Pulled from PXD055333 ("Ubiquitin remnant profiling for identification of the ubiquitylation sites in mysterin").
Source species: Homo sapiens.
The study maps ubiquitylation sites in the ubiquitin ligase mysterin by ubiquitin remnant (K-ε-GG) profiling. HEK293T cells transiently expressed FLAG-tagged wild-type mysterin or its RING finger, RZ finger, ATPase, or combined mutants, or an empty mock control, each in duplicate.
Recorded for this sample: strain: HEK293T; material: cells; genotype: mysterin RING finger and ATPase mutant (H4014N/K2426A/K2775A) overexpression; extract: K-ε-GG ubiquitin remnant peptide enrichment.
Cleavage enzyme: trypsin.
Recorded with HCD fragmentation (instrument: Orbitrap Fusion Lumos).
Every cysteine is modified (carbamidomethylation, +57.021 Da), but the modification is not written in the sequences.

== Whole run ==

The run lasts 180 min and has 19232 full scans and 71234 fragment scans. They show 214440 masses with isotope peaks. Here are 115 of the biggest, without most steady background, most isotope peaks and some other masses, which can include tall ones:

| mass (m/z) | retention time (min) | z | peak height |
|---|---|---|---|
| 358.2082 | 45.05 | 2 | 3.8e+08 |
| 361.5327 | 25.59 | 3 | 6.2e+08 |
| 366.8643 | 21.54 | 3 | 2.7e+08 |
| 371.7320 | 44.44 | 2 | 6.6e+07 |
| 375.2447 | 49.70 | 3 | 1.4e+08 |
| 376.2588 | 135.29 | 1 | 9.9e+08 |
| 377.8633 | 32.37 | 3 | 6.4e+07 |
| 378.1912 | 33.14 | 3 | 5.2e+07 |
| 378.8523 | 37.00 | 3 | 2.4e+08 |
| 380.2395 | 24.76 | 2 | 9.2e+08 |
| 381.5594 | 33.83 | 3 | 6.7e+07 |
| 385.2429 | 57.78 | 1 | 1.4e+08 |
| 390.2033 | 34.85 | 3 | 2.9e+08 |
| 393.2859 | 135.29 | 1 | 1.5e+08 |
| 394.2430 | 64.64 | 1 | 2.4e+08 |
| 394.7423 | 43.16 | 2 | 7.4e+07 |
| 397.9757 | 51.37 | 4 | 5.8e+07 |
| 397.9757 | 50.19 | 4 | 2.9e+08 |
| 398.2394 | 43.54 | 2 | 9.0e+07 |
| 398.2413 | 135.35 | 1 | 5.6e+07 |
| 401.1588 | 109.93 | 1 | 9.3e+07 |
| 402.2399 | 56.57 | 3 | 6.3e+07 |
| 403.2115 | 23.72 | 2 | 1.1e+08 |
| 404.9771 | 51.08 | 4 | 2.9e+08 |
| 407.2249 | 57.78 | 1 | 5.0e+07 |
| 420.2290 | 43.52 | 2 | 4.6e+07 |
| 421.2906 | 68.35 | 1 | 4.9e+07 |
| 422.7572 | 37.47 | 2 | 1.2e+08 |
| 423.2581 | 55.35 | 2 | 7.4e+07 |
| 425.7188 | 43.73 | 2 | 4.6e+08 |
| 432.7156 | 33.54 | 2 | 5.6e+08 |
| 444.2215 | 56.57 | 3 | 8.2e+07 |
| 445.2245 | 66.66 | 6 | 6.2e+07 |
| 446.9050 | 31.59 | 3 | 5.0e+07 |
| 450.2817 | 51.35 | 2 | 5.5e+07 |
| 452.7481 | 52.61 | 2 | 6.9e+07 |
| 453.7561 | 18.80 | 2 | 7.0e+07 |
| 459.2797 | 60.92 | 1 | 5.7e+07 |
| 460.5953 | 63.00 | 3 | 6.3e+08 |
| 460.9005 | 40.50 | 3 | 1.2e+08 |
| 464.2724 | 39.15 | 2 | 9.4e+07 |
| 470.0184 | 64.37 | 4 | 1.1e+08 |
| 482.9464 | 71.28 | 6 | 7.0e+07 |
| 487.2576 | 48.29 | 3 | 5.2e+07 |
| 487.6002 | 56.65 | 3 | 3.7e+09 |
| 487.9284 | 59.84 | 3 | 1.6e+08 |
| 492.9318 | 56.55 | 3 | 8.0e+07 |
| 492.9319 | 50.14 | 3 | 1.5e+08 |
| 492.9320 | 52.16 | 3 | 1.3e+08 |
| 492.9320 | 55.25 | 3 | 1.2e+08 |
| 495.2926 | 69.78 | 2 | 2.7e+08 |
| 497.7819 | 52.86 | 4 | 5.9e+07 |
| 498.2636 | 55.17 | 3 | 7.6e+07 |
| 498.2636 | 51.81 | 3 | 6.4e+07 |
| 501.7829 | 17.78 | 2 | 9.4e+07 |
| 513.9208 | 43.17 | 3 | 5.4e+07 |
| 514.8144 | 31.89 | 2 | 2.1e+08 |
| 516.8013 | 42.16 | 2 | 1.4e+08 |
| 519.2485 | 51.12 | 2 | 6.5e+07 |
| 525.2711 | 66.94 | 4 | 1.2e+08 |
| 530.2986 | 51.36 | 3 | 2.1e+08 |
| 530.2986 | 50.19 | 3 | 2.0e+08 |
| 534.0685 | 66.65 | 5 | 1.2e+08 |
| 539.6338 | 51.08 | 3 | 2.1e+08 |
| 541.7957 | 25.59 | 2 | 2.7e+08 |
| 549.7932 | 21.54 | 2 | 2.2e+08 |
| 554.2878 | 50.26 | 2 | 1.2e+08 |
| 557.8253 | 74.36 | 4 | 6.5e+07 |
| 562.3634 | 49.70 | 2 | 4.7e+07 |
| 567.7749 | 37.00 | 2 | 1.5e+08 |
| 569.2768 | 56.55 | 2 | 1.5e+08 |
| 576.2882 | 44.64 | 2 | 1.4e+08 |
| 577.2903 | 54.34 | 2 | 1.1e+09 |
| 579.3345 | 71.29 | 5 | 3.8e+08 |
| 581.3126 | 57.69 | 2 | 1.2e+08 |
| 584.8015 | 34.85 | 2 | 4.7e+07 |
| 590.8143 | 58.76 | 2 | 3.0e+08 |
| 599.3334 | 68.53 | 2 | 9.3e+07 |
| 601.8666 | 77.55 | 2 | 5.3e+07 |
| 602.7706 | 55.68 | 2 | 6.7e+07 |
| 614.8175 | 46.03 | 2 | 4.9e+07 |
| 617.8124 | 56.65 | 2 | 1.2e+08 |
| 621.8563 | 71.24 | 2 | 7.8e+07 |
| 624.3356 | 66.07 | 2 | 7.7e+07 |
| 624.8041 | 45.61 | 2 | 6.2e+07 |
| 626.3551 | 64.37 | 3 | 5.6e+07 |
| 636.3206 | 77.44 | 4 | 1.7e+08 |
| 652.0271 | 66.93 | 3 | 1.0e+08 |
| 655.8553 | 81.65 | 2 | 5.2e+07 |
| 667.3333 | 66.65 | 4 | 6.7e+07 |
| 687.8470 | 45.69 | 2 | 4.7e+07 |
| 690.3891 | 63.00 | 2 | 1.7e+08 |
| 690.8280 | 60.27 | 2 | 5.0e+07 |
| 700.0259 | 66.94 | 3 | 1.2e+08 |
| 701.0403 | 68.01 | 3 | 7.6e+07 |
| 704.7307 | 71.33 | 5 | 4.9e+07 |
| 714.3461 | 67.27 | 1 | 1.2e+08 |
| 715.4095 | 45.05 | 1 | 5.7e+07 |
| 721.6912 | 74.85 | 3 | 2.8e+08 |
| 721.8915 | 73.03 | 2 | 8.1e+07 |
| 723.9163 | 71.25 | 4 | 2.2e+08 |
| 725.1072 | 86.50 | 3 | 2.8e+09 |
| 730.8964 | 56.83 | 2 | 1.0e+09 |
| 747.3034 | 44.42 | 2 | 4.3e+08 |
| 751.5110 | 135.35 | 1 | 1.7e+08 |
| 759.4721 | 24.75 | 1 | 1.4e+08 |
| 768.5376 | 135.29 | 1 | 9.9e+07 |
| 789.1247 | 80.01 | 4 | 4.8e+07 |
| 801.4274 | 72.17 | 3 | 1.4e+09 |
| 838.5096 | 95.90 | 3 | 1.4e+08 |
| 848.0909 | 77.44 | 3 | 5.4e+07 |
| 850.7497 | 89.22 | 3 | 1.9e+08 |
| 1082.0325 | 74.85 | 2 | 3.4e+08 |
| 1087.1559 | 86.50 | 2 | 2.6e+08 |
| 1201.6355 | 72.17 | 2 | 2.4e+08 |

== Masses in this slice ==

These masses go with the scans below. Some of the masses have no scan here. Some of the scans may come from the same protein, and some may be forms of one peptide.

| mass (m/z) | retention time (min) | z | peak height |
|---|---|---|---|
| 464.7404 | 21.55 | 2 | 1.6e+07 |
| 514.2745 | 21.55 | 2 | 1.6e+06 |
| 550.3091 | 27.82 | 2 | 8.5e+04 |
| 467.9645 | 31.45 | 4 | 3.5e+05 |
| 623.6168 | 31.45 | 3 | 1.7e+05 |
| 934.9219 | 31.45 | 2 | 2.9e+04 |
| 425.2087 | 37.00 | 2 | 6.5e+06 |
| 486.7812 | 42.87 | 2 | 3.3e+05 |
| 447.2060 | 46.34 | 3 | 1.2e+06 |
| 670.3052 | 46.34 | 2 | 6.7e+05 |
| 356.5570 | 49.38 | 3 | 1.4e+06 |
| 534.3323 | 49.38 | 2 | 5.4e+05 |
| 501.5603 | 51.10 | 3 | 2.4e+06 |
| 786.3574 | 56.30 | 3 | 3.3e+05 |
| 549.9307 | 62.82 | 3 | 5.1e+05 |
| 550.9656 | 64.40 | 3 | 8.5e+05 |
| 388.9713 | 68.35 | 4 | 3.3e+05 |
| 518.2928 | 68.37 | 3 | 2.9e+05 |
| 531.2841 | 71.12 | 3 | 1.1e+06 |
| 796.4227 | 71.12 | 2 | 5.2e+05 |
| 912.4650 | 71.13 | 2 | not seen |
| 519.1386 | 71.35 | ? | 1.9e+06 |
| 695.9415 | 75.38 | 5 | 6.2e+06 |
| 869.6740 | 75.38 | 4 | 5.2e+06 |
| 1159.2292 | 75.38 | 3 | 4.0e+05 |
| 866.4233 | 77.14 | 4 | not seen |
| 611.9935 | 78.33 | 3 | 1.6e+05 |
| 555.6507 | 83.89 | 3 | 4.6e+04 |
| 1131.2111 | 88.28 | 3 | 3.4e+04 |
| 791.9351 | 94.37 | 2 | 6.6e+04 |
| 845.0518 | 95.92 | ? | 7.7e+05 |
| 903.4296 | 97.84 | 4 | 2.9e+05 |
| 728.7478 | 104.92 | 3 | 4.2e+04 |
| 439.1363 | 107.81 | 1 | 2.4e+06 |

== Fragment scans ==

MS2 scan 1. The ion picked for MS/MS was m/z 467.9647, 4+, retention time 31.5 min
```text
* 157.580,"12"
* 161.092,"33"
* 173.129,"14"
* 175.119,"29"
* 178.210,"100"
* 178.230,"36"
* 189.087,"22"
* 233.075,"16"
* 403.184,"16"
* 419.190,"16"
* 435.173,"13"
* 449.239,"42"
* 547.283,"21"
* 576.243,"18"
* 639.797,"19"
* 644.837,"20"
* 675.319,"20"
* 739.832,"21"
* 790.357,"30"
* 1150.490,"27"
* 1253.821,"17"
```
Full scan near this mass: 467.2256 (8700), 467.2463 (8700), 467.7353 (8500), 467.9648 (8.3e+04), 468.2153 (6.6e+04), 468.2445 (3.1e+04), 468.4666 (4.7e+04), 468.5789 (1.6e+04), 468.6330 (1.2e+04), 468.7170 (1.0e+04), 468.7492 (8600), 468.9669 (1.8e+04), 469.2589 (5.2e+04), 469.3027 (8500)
Peak labels:
175.119,y1 +R
419.190,y3 +ED
547.283,y4 +K
403.184,y6^2 +EE
1150.490,y9 +TDE
639.797,y10^2 +K
739.832,y12^2 +AE
189.087,b2 +TS
790.357,b14^2
161.092,a2
Putative IDs:
#1 TSTTAEKTDEEEKEDR [near certain, 99%]

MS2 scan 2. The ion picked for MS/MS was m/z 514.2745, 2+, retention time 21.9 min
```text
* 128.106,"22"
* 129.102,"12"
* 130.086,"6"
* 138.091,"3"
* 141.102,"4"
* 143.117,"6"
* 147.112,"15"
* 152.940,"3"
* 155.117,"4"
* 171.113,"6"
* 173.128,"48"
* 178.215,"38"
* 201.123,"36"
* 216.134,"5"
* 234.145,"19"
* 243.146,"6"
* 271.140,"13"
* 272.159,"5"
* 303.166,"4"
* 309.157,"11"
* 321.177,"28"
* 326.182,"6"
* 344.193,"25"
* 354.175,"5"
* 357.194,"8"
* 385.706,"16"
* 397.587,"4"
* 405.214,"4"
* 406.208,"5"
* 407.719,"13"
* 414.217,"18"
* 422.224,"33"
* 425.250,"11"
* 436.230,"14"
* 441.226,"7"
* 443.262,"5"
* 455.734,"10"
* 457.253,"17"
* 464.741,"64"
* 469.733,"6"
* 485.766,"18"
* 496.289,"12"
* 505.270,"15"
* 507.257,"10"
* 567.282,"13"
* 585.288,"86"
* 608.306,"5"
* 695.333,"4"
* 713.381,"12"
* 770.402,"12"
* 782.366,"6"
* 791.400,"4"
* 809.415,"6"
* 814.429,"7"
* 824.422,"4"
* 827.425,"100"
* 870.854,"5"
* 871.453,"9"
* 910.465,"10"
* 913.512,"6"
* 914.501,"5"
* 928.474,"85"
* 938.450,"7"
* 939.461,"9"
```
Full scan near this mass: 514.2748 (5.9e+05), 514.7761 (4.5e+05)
Peak labels:
147.112,y1 +K
234.145,y2 +S
321.177,y3 +S
422.224,y4 +T
585.288,y5 +Y
827.425,y6 +K(gg)
414.217,y6^2
928.474,y7 +T
464.741,y7^2
201.123,b2 +VT
443.262,b3 +K(gg)
441.226,b7^2
129.102,y1-H2O
130.086,y1-NH3
216.134,y2-H2O
303.166,y3-H2O
567.282,y5-H2O
809.415,y6-H2O
405.214,y6-H2O^2
910.465,y7-H2O
455.734,y7-H2O^2
425.250,b3-H2O
173.128,a2
505.270,precursor-H2O^2
326.182,internal TK(gg)-H2O
344.193,internal TK(gg)
406.208,internal K(gg)Y
507.257,internal TK(gg)Y
608.306,internal TK(gg)YT
Putative IDs:
#1 VTK(gg)YTSSK [near certain, 99%]

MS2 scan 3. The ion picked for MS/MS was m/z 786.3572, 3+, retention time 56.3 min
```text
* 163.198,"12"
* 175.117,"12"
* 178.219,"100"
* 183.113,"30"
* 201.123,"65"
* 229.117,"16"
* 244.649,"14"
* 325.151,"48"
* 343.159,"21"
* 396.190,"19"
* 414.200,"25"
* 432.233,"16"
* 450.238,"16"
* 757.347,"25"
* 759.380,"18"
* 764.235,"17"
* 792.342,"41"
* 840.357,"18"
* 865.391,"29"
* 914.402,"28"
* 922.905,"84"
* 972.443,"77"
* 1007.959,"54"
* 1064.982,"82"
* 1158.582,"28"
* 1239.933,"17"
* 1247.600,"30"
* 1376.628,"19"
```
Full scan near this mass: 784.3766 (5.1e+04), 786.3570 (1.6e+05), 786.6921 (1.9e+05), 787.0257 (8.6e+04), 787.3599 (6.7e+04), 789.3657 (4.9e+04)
Peak labels:
175.117,y1 +R
432.233,y3 +AW
792.342,y6 +MND
1247.600,y9 +K(gg)NV
1376.628,y10 +E
757.347,y11^2 +H
865.391,y13^2 +SE
922.905,y14^2 +D
972.443,y15^2 +V
1007.959,y16^2 +A
1064.982,y17^2 +N
229.117,b2 +EV
343.159,b3 +N
414.200,b4 +A
914.402,y14-NH3^2
325.151,b3-H2O
396.190,b4-H2O
840.357,b14-NH3^2
201.123,a2
Putative IDs:
#1 EVNAVDSEHEK(gg)NVMNDAWR [near certain, 99%]

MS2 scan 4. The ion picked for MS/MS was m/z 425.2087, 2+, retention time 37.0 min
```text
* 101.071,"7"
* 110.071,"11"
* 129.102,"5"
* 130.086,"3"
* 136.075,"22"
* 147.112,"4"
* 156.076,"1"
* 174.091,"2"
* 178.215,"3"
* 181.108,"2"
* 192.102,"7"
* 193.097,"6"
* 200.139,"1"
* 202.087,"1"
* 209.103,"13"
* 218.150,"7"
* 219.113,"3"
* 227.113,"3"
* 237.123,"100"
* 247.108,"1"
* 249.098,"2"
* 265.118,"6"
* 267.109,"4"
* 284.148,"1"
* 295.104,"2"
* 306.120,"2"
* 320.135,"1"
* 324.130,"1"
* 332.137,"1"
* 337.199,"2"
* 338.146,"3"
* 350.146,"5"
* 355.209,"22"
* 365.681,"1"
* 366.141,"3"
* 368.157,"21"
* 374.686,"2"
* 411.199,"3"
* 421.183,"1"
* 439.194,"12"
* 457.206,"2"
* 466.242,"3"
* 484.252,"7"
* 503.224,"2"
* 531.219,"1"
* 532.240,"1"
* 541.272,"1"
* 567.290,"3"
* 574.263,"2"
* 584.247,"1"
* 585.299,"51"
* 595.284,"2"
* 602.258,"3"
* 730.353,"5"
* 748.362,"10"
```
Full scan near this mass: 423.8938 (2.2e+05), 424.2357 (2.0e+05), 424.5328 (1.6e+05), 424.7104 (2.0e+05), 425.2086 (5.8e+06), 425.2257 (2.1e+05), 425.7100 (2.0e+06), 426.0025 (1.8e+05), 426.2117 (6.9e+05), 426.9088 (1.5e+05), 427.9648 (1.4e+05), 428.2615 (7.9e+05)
Peak labels: none made
Putative IDs: none found

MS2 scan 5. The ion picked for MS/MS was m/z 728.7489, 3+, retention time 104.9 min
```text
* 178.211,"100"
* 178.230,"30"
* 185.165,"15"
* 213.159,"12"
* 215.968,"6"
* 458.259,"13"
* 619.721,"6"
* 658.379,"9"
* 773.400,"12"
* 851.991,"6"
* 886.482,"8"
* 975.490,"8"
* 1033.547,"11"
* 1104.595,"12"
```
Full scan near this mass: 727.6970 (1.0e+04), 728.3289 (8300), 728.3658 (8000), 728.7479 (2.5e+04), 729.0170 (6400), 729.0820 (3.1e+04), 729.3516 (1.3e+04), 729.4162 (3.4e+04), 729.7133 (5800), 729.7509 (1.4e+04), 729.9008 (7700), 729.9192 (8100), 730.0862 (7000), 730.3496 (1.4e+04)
Peak labels:
458.259,y4
658.379,y6 +SL
773.400,y7 +D
886.482,y8 +L
1033.547,y9 +F
1104.595,y10 +A
213.159,b2 +IV
185.165,a2
Putative IDs:
#1 IVLNGIDLK(gg)AFLDSLPDVK [very likely, 90%]

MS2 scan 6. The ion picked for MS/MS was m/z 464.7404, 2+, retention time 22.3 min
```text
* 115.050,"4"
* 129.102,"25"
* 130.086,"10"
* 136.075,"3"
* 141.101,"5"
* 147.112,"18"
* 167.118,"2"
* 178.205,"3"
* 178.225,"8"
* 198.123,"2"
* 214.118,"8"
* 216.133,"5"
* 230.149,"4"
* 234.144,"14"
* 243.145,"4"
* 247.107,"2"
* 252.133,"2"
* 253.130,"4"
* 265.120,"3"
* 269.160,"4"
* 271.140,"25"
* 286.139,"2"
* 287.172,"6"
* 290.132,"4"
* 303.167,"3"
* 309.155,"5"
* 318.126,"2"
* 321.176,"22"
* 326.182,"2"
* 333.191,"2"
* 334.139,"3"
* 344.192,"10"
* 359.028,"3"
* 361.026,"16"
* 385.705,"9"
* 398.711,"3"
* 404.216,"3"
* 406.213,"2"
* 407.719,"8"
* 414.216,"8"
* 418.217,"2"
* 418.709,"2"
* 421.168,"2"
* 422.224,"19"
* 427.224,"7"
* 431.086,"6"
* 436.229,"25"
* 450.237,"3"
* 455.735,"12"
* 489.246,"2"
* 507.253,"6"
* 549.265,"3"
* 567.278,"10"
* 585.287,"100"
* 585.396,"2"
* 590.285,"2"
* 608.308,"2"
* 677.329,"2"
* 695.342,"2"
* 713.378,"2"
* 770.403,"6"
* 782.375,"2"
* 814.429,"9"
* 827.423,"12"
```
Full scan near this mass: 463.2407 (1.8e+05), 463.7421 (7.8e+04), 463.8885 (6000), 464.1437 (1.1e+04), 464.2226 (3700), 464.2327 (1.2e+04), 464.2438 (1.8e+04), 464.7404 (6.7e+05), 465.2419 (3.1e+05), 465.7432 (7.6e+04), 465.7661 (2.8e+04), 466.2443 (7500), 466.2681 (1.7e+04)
Compared with scan 2, this peptide measures about 99.07 Da lighter. The two peak together, so the shorter may have broken off the longer in the ion source. The peaks in common include scan 2's y1, y2, y3, y4, y5, y6 and y6^2. Moved by the same mass: scan 2's b3 to 344.192 (b2 here).
Peak labels:
147.112,y1 +K
234.144,y2 +S
321.176,y3 +S
422.224,y4 +T
585.287,y5 +Y
827.423,y6 +K(gg)
414.216,y6^2
344.192,b2 +TK(gg)
507.253,b3 +Y
608.308,b4 +T
695.342,b5 +S
782.375,b6 +S
129.102,y1-H2O
130.086,y1-NH3
216.133,y2-H2O
303.167,y3-H2O
404.216,y4-H2O
567.278,y5-H2O
326.182,b2-H2O
489.246,b3-H2O
590.285,b4-H2O
677.329,b5-H2O
455.735,precursor-H2O^2
247.107,internal YT-H2O
265.120,internal YT
136.075,Imm-Y
Putative IDs:
#1 TK(gg)YTSSK [near certain, 99%]

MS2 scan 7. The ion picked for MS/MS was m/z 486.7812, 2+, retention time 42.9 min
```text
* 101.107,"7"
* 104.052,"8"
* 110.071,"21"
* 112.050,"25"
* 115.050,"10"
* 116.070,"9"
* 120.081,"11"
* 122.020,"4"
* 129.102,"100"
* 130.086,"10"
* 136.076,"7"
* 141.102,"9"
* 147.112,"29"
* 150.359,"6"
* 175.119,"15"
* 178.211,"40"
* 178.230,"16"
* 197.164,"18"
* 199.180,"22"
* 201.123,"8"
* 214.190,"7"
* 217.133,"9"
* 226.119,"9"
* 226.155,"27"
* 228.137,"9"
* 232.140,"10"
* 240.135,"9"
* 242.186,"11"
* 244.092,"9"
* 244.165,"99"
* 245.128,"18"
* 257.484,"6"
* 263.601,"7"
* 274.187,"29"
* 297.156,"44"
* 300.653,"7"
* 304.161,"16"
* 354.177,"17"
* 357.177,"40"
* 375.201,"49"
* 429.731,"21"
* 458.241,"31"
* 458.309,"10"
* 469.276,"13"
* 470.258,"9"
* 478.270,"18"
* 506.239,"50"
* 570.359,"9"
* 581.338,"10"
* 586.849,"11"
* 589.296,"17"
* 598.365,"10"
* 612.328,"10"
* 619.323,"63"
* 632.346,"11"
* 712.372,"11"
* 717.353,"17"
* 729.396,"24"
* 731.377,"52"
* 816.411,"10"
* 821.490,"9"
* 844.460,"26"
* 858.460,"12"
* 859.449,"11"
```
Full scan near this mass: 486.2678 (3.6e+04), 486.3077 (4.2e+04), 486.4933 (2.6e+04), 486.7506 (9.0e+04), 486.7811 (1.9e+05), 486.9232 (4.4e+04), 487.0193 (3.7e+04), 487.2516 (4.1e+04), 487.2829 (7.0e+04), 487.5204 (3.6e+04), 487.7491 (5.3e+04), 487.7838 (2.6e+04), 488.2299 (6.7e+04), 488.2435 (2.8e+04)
Peak labels:
147.112,y1 +K
244.165,y2 +P
375.201,y3 +M
731.377,y6 +NEL
844.460,y7 +I
242.186,b2 +KI
729.396,b6
129.102,y1-H2O
130.086,y1-NH3
226.155,y2-H2O
300.653,y5-NH3^2
712.372,b6-NH3
101.107,a1
214.190,a2
478.270,precursor-NH3^2
357.177,internal INE
470.258,internal INEL
104.052,Imm-M
Putative IDs:
#1 KINELMPK [near certain, 99%]

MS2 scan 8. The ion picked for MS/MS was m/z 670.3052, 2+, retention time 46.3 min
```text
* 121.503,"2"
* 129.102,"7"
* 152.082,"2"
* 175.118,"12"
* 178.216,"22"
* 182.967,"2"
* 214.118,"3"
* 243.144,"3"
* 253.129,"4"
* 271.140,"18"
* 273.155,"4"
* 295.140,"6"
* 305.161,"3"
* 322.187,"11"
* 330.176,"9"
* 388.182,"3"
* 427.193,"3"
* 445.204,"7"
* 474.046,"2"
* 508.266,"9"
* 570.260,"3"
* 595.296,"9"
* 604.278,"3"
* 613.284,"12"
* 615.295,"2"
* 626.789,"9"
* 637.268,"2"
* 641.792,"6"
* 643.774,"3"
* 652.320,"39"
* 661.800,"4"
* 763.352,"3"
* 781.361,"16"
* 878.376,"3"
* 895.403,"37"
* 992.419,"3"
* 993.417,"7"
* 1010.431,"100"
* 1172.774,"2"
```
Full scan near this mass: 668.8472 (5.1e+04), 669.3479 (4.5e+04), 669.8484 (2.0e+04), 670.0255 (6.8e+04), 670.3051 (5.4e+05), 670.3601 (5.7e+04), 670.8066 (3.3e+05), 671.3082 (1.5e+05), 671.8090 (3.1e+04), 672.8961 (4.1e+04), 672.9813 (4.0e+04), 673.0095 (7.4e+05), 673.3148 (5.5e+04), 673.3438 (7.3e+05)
Peak labels:
175.118,y1 +R
322.187,y2 +F
508.266,y3 +W
595.296,y4 +S
652.320,y5 +G
781.361,y6 +E
895.403,y7 +N
1010.431,y8 +D
626.789,y9^2 +K(gg)
330.176,b2 +SK(gg)
445.204,b3 +D
305.161,y2-NH3
763.352,y6-H2O
878.376,y7-NH3
992.419,y8-H2O
427.193,b3-H2O
Putative IDs:
#1 SK(gg)DNEGSWFR [near certain, 99%]

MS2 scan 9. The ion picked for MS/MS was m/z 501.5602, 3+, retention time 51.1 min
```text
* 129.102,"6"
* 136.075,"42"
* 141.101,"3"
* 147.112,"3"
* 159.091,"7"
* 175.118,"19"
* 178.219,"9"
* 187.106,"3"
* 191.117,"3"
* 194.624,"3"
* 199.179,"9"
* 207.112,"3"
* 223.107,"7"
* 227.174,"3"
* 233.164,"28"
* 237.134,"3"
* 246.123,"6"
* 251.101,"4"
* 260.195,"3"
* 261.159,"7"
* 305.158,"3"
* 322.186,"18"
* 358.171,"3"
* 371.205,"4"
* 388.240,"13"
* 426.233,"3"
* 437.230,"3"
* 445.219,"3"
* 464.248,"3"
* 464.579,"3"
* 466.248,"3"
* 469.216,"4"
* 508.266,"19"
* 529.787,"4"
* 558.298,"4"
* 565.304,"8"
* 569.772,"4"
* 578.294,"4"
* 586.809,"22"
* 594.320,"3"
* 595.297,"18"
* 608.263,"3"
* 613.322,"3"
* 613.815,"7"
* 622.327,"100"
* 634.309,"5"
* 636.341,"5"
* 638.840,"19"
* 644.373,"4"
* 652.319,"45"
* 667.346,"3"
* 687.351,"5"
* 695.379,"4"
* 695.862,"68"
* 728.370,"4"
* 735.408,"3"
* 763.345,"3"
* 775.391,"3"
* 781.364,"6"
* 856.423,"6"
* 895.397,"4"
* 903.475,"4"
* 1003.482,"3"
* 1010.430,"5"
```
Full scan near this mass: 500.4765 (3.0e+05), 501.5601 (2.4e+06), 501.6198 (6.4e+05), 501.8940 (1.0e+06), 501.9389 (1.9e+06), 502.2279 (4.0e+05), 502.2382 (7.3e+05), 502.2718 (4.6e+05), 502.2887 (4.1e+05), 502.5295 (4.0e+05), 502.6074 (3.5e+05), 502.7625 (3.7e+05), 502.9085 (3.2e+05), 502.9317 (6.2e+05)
Compared with scan 8, the neutral mass is about 163.06 Da heavier. Recurring here: scan 8's y1, y2, y3, y4, y5, y6, y7 and y8. Moved by the same mass: scan 8's b3 to 608.263 (b4 here).
Peak labels:
175.118,y1 +R
322.186,y2 +F
508.266,y3 +W
595.297,y4 +S
652.319,y5 +G
781.364,y6 +E
895.397,y7 +N
1010.430,y8 +D
251.101,b2 +YS
608.263,b4 +K(gg)D
305.158,y2-NH3
246.123,y3-NH3^2
634.309,y5-H2O
763.345,y6-H2O
223.107,a2
136.075,Imm-Y
159.091,Imm-W
Putative IDs:
#1 YSK(gg)DNEGSWFR [near certain, 99%]

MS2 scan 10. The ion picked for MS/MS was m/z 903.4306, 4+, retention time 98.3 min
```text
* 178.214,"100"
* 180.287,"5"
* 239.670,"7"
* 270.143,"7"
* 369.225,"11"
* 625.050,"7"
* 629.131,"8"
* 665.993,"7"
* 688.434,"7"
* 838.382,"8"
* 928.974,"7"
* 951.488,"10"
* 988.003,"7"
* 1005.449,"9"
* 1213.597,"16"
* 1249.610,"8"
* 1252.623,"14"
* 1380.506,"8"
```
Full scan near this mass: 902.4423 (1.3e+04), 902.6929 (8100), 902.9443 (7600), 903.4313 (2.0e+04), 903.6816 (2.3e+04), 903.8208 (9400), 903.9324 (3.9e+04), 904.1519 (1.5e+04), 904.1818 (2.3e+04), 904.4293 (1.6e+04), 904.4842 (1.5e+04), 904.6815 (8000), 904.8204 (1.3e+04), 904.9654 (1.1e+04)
Peak labels: none made
Putative IDs: no reliable match

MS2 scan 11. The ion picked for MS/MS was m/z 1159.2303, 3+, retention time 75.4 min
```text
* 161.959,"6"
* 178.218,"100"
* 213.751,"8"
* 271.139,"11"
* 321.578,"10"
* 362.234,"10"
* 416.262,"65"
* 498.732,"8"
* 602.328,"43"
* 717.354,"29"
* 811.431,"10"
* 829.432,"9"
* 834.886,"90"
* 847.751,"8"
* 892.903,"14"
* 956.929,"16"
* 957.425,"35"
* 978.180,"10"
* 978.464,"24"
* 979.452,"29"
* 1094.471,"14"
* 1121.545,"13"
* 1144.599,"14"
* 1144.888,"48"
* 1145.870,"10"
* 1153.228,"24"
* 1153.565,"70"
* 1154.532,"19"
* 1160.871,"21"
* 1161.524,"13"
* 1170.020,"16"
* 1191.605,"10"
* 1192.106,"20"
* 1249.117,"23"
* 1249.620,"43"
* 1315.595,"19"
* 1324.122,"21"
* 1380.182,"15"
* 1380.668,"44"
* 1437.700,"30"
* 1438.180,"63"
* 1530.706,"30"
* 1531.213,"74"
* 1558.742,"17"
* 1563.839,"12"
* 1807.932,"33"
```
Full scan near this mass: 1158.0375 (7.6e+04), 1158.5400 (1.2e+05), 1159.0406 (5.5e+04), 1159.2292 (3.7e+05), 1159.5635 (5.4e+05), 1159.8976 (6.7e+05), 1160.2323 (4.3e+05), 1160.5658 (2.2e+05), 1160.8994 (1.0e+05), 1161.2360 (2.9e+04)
Peak labels:
416.262,y3 +QLR
602.328,y5 +AD
717.354,y6 +D
979.452,y8 +FD
1094.471,y9 +D
834.886,y14^2
956.929,y16^2 +ED
1324.122,y23^2
1380.668,y24^2 +I
1531.213,y27^2 +EAT
829.432,b7
1563.839,b14
1807.932,b16 +ED
1191.605,b21^2
1249.117,b22^2 +D
1380.182,b24^2 +FD
1437.700,b25^2 +D
1530.706,b27^2 +AD
1315.595,y23-NH3^2
811.431,b7-H2O
1153.228,precursor-H2O^3
1153.565,precursor-NH3^3
957.425,y16^2 13C
1192.106,b21^2 13C
1249.620,b22^2 13C
Putative IDs:
#1 TK(gg)AEATIPLVPGRDEDFVGRDDFDDADQLR [very likely, 90%]

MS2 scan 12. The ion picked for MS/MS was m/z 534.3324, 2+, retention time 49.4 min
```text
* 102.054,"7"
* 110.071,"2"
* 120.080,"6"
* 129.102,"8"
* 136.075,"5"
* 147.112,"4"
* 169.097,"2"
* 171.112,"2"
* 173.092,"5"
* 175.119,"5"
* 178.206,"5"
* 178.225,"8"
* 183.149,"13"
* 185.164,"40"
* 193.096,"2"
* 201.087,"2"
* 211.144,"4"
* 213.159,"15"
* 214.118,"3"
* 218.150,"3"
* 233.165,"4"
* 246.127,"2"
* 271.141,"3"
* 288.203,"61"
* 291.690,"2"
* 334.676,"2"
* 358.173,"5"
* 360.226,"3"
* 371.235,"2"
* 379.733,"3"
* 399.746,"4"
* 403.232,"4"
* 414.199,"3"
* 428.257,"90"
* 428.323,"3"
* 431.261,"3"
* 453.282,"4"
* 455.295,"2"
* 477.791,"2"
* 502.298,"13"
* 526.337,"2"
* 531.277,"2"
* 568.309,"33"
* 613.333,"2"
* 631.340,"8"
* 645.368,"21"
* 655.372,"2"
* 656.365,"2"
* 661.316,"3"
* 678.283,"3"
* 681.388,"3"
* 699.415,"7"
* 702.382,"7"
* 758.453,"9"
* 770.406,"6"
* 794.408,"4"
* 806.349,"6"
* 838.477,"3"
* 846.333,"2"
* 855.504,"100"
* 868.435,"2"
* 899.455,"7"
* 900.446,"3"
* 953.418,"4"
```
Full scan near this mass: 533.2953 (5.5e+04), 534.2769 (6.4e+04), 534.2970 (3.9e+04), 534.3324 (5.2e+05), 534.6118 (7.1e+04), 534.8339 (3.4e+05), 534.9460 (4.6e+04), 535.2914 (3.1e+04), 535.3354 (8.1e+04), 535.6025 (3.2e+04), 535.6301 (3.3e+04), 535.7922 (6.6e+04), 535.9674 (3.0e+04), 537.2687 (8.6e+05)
Peak labels:
175.119,y1 +R
288.203,y2 +I
403.232,y3 +D
645.368,y4 +K(gg)
758.453,y5 +I
379.733,y5^2
855.504,y6 +P
428.257,y6^2
477.791,y7^2 +V
213.159,b2 +IV
838.477,y6-NH3
185.164,a2
183.149,internal PI-CO
211.144,internal PI
358.173,internal K(gg)D
453.282,internal PIK(gg)
568.309,internal PIK(gg)D
Putative IDs:
#1 IVPIK(gg)DIR [near certain, 99%]

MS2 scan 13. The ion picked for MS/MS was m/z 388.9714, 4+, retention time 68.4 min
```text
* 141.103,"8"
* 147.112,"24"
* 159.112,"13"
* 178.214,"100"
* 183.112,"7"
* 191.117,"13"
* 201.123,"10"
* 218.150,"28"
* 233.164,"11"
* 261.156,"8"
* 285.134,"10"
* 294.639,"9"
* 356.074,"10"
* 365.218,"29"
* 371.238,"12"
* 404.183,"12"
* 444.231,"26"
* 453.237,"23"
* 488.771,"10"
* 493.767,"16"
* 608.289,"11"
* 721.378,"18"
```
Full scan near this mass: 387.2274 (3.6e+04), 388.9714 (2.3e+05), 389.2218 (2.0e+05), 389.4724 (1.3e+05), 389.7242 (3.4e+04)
Peak labels:
147.112,y1 +K
218.150,y2 +A
365.218,y3 +F
183.112,y3^2
201.123,b2 +LS
721.378,b6
453.237,b8^2 +PS
444.231,b8-H2O^2
493.767,b9-H2O^2
285.134,internal HF
Putative IDs:
#1 LSVHFHPSVALFAK [very likely, 90%]

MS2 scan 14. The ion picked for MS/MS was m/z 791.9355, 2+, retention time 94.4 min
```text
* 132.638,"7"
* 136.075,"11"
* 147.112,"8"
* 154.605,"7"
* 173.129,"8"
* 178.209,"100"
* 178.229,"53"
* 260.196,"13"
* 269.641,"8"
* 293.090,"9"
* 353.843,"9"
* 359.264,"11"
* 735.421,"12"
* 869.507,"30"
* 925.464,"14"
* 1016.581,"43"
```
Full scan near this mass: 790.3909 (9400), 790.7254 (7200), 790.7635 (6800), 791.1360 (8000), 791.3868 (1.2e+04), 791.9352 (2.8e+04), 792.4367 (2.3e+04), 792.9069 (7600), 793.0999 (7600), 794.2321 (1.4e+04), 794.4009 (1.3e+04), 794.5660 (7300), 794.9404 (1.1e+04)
Peak labels:
147.112,y1 +K
260.196,y2 +L
359.264,y3 +V
869.507,y7
1016.581,y8 +F
136.075,Imm-Y
Putative IDs:
#1 (pyro)-QAAAK(gg)FYSFLVLK [very likely, 90%]

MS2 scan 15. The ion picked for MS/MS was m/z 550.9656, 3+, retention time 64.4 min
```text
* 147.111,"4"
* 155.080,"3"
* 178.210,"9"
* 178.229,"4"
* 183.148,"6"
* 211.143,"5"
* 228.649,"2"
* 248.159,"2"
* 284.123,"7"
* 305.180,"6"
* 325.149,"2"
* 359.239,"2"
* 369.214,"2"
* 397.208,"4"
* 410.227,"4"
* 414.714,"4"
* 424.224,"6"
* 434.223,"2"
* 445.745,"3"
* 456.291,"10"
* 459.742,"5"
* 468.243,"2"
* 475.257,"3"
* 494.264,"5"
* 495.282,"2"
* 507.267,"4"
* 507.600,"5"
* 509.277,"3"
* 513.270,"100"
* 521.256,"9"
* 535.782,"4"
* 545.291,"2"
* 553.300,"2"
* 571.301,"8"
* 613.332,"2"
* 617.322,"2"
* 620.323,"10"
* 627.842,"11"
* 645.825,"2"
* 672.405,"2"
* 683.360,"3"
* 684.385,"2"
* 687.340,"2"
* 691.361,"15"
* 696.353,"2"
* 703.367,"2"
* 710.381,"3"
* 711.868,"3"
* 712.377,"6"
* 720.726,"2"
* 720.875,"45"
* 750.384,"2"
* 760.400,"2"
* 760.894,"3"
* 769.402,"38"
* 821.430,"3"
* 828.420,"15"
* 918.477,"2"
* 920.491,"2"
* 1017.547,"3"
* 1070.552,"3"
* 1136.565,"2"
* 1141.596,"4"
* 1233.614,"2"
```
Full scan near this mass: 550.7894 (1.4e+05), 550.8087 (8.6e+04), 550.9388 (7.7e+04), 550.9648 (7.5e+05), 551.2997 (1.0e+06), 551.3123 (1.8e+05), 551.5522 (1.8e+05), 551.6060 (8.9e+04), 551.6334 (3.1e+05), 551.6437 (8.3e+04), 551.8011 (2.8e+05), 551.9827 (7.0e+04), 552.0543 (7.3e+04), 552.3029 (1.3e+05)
Peak labels:
147.111,y1 +K
248.159,y2 +T
305.180,y3 +G
434.223,y4 +E
521.256,y5 +S
620.323,y6 +V
691.361,y7 +A
828.420,y8 +H
414.714,y8^2
1070.552,y9 +K(gg)
535.782,y9^2
1141.596,y10 +A
571.301,y10^2
627.842,y11^2 +L
720.875,y13^2 +GE
769.402,y14^2 +P
513.270,y14^3
211.143,b2 +LP
397.208,b4 +GE
683.360,y12-H2O^2
711.868,y13-H2O^2
760.400,y14-H2O^2
760.894,y14-NH3^2
183.148,a2
369.214,a4
545.291,precursor-NH3^3
155.080,internal PG
284.123,internal PGE
468.243,internal PGELA
710.381,internal PGELAK(gg)
Putative IDs:
#1 LPGELAK(gg)HAVSEGTK [near certain, 99%]

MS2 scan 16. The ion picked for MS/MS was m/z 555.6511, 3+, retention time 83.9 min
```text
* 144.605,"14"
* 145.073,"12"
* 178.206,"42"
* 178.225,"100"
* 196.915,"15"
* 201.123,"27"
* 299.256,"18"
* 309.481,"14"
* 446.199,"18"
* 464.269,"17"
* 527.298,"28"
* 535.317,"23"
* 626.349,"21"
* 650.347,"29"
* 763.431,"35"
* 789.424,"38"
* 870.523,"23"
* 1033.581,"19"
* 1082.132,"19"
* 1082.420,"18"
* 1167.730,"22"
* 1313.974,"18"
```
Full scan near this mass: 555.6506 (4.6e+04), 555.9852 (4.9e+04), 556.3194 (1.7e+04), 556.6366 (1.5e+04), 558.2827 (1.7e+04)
Peak labels:
535.317,y5
650.347,y6 +D
763.431,y7 +I
527.298,b4
626.349,b5 +V
789.424,b6 +Y
201.123,y2-NH3
Putative IDs:
#1 K(gg)GNLVYIIDFGLAK [very likely, 90%]

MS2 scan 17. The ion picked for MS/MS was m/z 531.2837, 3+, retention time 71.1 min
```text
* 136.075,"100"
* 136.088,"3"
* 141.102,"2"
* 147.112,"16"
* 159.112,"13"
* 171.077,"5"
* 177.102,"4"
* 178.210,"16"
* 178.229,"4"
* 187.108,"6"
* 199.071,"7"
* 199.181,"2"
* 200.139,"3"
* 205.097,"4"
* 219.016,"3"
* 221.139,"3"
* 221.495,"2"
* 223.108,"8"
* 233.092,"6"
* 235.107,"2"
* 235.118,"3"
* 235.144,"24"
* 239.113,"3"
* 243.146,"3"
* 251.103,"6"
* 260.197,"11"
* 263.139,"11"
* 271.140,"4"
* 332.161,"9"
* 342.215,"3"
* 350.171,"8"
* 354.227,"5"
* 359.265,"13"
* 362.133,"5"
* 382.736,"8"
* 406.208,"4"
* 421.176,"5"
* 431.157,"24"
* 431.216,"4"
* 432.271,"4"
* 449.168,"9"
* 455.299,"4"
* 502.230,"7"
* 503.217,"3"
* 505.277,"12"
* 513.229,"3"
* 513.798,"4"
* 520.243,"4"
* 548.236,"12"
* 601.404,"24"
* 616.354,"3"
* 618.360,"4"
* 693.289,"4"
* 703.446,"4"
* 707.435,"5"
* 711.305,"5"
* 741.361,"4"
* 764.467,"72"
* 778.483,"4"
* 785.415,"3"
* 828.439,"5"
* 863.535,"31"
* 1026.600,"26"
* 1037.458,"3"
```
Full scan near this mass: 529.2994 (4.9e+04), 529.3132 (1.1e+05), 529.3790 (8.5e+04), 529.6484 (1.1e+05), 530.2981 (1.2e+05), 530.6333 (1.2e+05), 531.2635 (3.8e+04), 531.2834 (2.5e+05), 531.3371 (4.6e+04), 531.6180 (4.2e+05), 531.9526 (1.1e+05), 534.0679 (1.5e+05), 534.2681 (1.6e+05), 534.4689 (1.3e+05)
Peak labels:
147.112,y1 +K
260.197,y2 +L
359.265,y3 +V
601.404,y4 +K(gg)
764.467,y5 +Y
382.736,y5^2
863.535,y6 +V
432.271,y6^2
1026.600,y7 +Y
513.798,y7^2
199.071,b2-H2O
362.133,b3-H2O
449.168,b4-H2O
548.236,b5-H2O
711.305,b6-H2O
159.112,internal SV-CO
187.108,internal SV
223.108,internal SY-CO
233.092,internal SY-H2O
235.144,internal VY-CO
251.103,internal SY
263.139,internal VY
332.161,internal YSV-H2O
342.215,internal K(gg)V
350.171,internal YSV
406.208,internal YK(gg)
455.299,internal K(gg)VL
505.277,internal VYK(gg)
618.360,internal YK(gg)VL
136.075,Imm-Y
Putative IDs:
#1 ESYSVYVYK(gg)VLK [near certain, 99%]

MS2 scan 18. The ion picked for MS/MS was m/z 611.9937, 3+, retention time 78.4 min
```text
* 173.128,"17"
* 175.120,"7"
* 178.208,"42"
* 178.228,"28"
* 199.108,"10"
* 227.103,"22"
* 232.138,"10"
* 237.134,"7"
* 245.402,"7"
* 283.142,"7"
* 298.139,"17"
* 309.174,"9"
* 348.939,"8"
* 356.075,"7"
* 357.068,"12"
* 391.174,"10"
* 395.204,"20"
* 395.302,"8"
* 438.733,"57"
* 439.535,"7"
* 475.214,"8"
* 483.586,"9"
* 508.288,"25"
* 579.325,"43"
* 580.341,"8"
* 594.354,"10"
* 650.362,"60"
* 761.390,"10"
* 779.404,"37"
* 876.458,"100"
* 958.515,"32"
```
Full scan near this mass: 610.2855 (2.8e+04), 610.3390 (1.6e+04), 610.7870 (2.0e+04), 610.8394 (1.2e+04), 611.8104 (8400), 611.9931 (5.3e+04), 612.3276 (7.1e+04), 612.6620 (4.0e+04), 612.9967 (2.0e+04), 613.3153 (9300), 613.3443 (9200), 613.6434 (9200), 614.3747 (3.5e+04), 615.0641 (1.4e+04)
Peak labels:
175.120,y1 +R
232.138,y2 +G
395.204,y3 +Y
508.288,y4 +L
579.325,y5 +A
650.362,y6 +A
779.404,y7 +E
876.458,y8 +P
438.733,y8^2
958.515,b7
761.390,y7-H2O
199.108,internal PE-CO
227.103,internal PE
298.139,internal APE
Putative IDs:
#1 FPIK(gg)WTAPEAALYGR [near certain, 99%]

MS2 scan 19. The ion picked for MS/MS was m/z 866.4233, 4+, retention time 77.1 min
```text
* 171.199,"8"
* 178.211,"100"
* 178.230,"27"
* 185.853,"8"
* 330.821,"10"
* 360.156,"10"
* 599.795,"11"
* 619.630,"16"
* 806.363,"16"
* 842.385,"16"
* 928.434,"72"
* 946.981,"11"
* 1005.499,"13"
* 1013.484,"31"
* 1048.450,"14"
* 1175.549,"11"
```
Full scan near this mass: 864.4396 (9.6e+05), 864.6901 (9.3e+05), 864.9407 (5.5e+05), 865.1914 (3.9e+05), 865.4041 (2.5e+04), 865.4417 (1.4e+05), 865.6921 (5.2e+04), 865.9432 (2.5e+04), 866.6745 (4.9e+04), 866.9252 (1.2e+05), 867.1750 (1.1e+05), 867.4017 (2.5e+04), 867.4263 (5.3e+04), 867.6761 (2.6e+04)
Peak labels:
1175.549,y8
806.363,y12^2
928.434,y14^2 +PF
1013.484,y16^2 +GL
842.385,b8
Putative IDs:
#1 VTQPTGEEPALSNLGLPFSSFDHSK(gg)AHYYR [toss-up, 60%]

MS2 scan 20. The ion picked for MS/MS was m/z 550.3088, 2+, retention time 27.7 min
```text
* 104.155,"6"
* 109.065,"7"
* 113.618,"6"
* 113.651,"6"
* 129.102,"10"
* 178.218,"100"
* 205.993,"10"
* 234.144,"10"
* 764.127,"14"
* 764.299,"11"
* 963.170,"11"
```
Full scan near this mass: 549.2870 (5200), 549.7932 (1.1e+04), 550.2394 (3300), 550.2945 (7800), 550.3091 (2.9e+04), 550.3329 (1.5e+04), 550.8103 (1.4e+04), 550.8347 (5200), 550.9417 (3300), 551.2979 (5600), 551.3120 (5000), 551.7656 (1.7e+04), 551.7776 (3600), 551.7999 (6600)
Peak labels:
234.144,y2 +SK
129.102,y1-H2O
Putative IDs:
#1 KDAHSTLLSK [toss-up, 60%]

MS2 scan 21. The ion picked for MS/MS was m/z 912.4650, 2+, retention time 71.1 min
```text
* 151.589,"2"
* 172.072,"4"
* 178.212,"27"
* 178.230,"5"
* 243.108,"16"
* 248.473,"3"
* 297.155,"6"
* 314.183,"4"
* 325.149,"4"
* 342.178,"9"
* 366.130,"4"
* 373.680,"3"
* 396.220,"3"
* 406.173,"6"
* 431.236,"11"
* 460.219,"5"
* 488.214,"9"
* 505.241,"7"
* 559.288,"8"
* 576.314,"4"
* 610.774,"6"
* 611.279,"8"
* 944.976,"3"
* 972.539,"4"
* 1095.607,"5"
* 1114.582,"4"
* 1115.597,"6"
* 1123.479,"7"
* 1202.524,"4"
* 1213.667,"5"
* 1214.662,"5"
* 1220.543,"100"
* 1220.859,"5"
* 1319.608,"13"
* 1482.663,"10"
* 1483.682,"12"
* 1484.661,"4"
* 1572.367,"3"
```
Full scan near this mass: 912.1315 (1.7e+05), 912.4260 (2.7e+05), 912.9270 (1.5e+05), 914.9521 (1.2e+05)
Peak labels:
972.539,y7
1114.582,y9 +AA
1213.667,y10 +V
366.130,b3 +YSD
1214.662,y10 13C
Putative IDs:
#1 YSDMIVAAIQAEK(gg)NR picked at isotope +1 [toss-up, 55%]

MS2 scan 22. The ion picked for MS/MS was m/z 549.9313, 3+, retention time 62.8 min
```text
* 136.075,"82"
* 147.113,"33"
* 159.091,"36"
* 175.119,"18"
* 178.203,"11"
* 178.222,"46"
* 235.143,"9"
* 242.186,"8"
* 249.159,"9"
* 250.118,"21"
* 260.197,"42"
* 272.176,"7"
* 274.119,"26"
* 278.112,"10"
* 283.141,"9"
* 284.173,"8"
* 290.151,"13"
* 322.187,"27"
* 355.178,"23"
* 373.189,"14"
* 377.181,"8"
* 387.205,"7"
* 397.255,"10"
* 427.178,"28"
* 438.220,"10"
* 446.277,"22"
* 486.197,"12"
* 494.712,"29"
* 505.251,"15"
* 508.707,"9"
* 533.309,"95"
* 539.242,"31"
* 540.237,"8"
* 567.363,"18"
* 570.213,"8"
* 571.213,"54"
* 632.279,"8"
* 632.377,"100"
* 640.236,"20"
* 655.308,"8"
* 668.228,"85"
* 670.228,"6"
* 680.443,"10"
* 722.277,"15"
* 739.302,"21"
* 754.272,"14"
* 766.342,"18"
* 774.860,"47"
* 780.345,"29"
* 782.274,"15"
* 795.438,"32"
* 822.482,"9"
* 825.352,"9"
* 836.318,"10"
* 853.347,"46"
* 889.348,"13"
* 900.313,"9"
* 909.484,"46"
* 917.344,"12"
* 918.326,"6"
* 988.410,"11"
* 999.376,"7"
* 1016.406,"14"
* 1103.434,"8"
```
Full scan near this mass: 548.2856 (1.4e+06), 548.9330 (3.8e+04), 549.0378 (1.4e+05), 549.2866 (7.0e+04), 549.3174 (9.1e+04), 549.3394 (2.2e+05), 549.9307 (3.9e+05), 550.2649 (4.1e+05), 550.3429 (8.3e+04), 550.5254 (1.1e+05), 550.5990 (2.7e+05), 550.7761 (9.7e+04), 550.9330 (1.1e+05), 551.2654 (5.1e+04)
Peak labels: none made
Putative IDs: unassigned

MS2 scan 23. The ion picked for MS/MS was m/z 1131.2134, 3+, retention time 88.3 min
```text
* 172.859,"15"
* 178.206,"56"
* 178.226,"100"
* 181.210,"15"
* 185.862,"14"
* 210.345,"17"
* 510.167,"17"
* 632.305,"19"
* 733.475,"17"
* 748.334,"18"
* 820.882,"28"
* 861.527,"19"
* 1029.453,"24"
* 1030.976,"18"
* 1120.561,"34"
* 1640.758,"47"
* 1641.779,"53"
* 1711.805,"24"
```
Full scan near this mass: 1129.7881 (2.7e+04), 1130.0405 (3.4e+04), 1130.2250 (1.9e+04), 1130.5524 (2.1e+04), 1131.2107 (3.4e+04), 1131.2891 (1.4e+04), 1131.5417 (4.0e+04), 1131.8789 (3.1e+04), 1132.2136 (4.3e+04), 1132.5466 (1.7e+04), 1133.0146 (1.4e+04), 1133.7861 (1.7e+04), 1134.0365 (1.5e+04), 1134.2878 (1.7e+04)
Peak labels:
1640.758,y14
820.882,y14^2
1711.805,y15 +A
1120.561,b10
632.305,internal PSNYVA
Putative IDs:
#1 SIATGK(gg)N(deam)GYIPSNYVAPADSIQAEEWYFGK [toss-up, 50%]
#2 SIATGK(gg)NGYIPSNYVAPADSIQAEEWYFGK picked at isotope +1 [long shot, 10%]
The 1 Da shift has two readings: isotope or deamidation.

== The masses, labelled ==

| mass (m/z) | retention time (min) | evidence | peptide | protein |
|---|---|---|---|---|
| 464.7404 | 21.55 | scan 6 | TK(gg)YTSSK | H2BC5 (or a close relative) |
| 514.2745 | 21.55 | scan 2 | VTK(gg)YTSSK | H2BC5 (or a close relative) |
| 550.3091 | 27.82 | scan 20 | KDAHSTLLSK (uncertain) | NIPSNAP1, if the peptide is right |
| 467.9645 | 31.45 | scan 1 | TSTTAEKTDEEEKEDR | DDX19A |
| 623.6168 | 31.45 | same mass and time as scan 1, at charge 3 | TSTTAEKTDEEEKEDR | DDX19A |
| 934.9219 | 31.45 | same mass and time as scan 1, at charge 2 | TSTTAEKTDEEEKEDR | DDX19A |
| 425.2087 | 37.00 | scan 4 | unlabelled | - |
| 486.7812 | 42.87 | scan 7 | KINELMPK | MANF |
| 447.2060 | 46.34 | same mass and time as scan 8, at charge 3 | SK(gg)DNEGSWFR | NIPSNAP1 |
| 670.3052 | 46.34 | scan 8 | SK(gg)DNEGSWFR | NIPSNAP1 |
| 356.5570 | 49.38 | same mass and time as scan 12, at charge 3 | IVPIK(gg)DIR | IDE |
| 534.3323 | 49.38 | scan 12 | IVPIK(gg)DIR | IDE |
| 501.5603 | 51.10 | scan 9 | YSK(gg)DNEGSWFR | NIPSNAP1 |
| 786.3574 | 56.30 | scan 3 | EVNAVDSEHEK(gg)NVMNDAWR | IDE |
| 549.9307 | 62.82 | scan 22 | unlabelled | - |
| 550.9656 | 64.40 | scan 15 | LPGELAK(gg)HAVSEGTK | H2BC5 (or a close relative) |
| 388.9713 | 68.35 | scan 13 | LSVHFHPSVALFAK | CEBPZ |
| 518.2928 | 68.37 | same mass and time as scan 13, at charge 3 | LSVHFHPSVALFAK | CEBPZ |
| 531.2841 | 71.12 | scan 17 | ESYSVYVYK(gg)VLK | H2BC5 (or a close relative) |
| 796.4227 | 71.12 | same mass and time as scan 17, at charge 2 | ESYSVYVYK(gg)VLK | H2BC5 (or a close relative) |
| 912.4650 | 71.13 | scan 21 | YSDMIVAAIQAEK(gg)NR picked at isotope +1 (uncertain) | H1-0, if the peptide is right |
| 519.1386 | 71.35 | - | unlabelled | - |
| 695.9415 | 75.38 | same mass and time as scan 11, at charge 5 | TK(gg)AEATIPLVPGRDEDFVGRDDFDDADQLR | NDFIP1 |
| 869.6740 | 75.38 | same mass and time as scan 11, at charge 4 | TK(gg)AEATIPLVPGRDEDFVGRDDFDDADQLR | NDFIP1 |
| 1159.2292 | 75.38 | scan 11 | TK(gg)AEATIPLVPGRDEDFVGRDDFDDADQLR | NDFIP1 |
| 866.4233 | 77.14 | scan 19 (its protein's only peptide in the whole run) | VTQPTGEEPALSNLGLPFSSFDHSK(gg)AHYYR (uncertain) | PCGF1, if the peptide is right (rests on one peptide) |
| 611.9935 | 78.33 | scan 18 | FPIK(gg)WTAPEAALYGR | YES1 (or a close relative) |
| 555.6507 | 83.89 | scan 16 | K(gg)GNLVYIIDFGLAK | CSNK1E (or a close relative) |
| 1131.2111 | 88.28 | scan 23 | SIATGK(gg)N(deam)GYIPSNYVAPADSIQAEEWYFGK (only a guess) | YES1, if the peptide is right |
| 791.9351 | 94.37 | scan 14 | (pyro)-QAAAK(gg)FYSFLVLK | RAD21 (or a close relative) |
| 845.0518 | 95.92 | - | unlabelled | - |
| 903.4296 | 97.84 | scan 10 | unlabelled | - |
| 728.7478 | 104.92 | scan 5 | IVLNGIDLK(gg)AFLDSLPDVK | OGT |
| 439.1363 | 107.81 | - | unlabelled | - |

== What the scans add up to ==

- Scans 2, 6, 15 and 17: 4 peptides of Histone H2B type 1-D (H2BC5, P58876). These scans cover residues 36-47, 103-117 and 119-126 of its 126 residues. Each could also come from a close relative.
- Scans 3 and 12: 2 peptides of Insulin-degrading enzyme (IDE, P14735). These scans cover residues 182-200 and 304-311 of its 1019 residues.
- Scans 8 and 9: 2 peptides of Protein NipSnap homolog 1 (NIPSNAP1, Q9BPW8). These scans cover residues 35-45 of its 284 residues. Scan 20 may belong here too.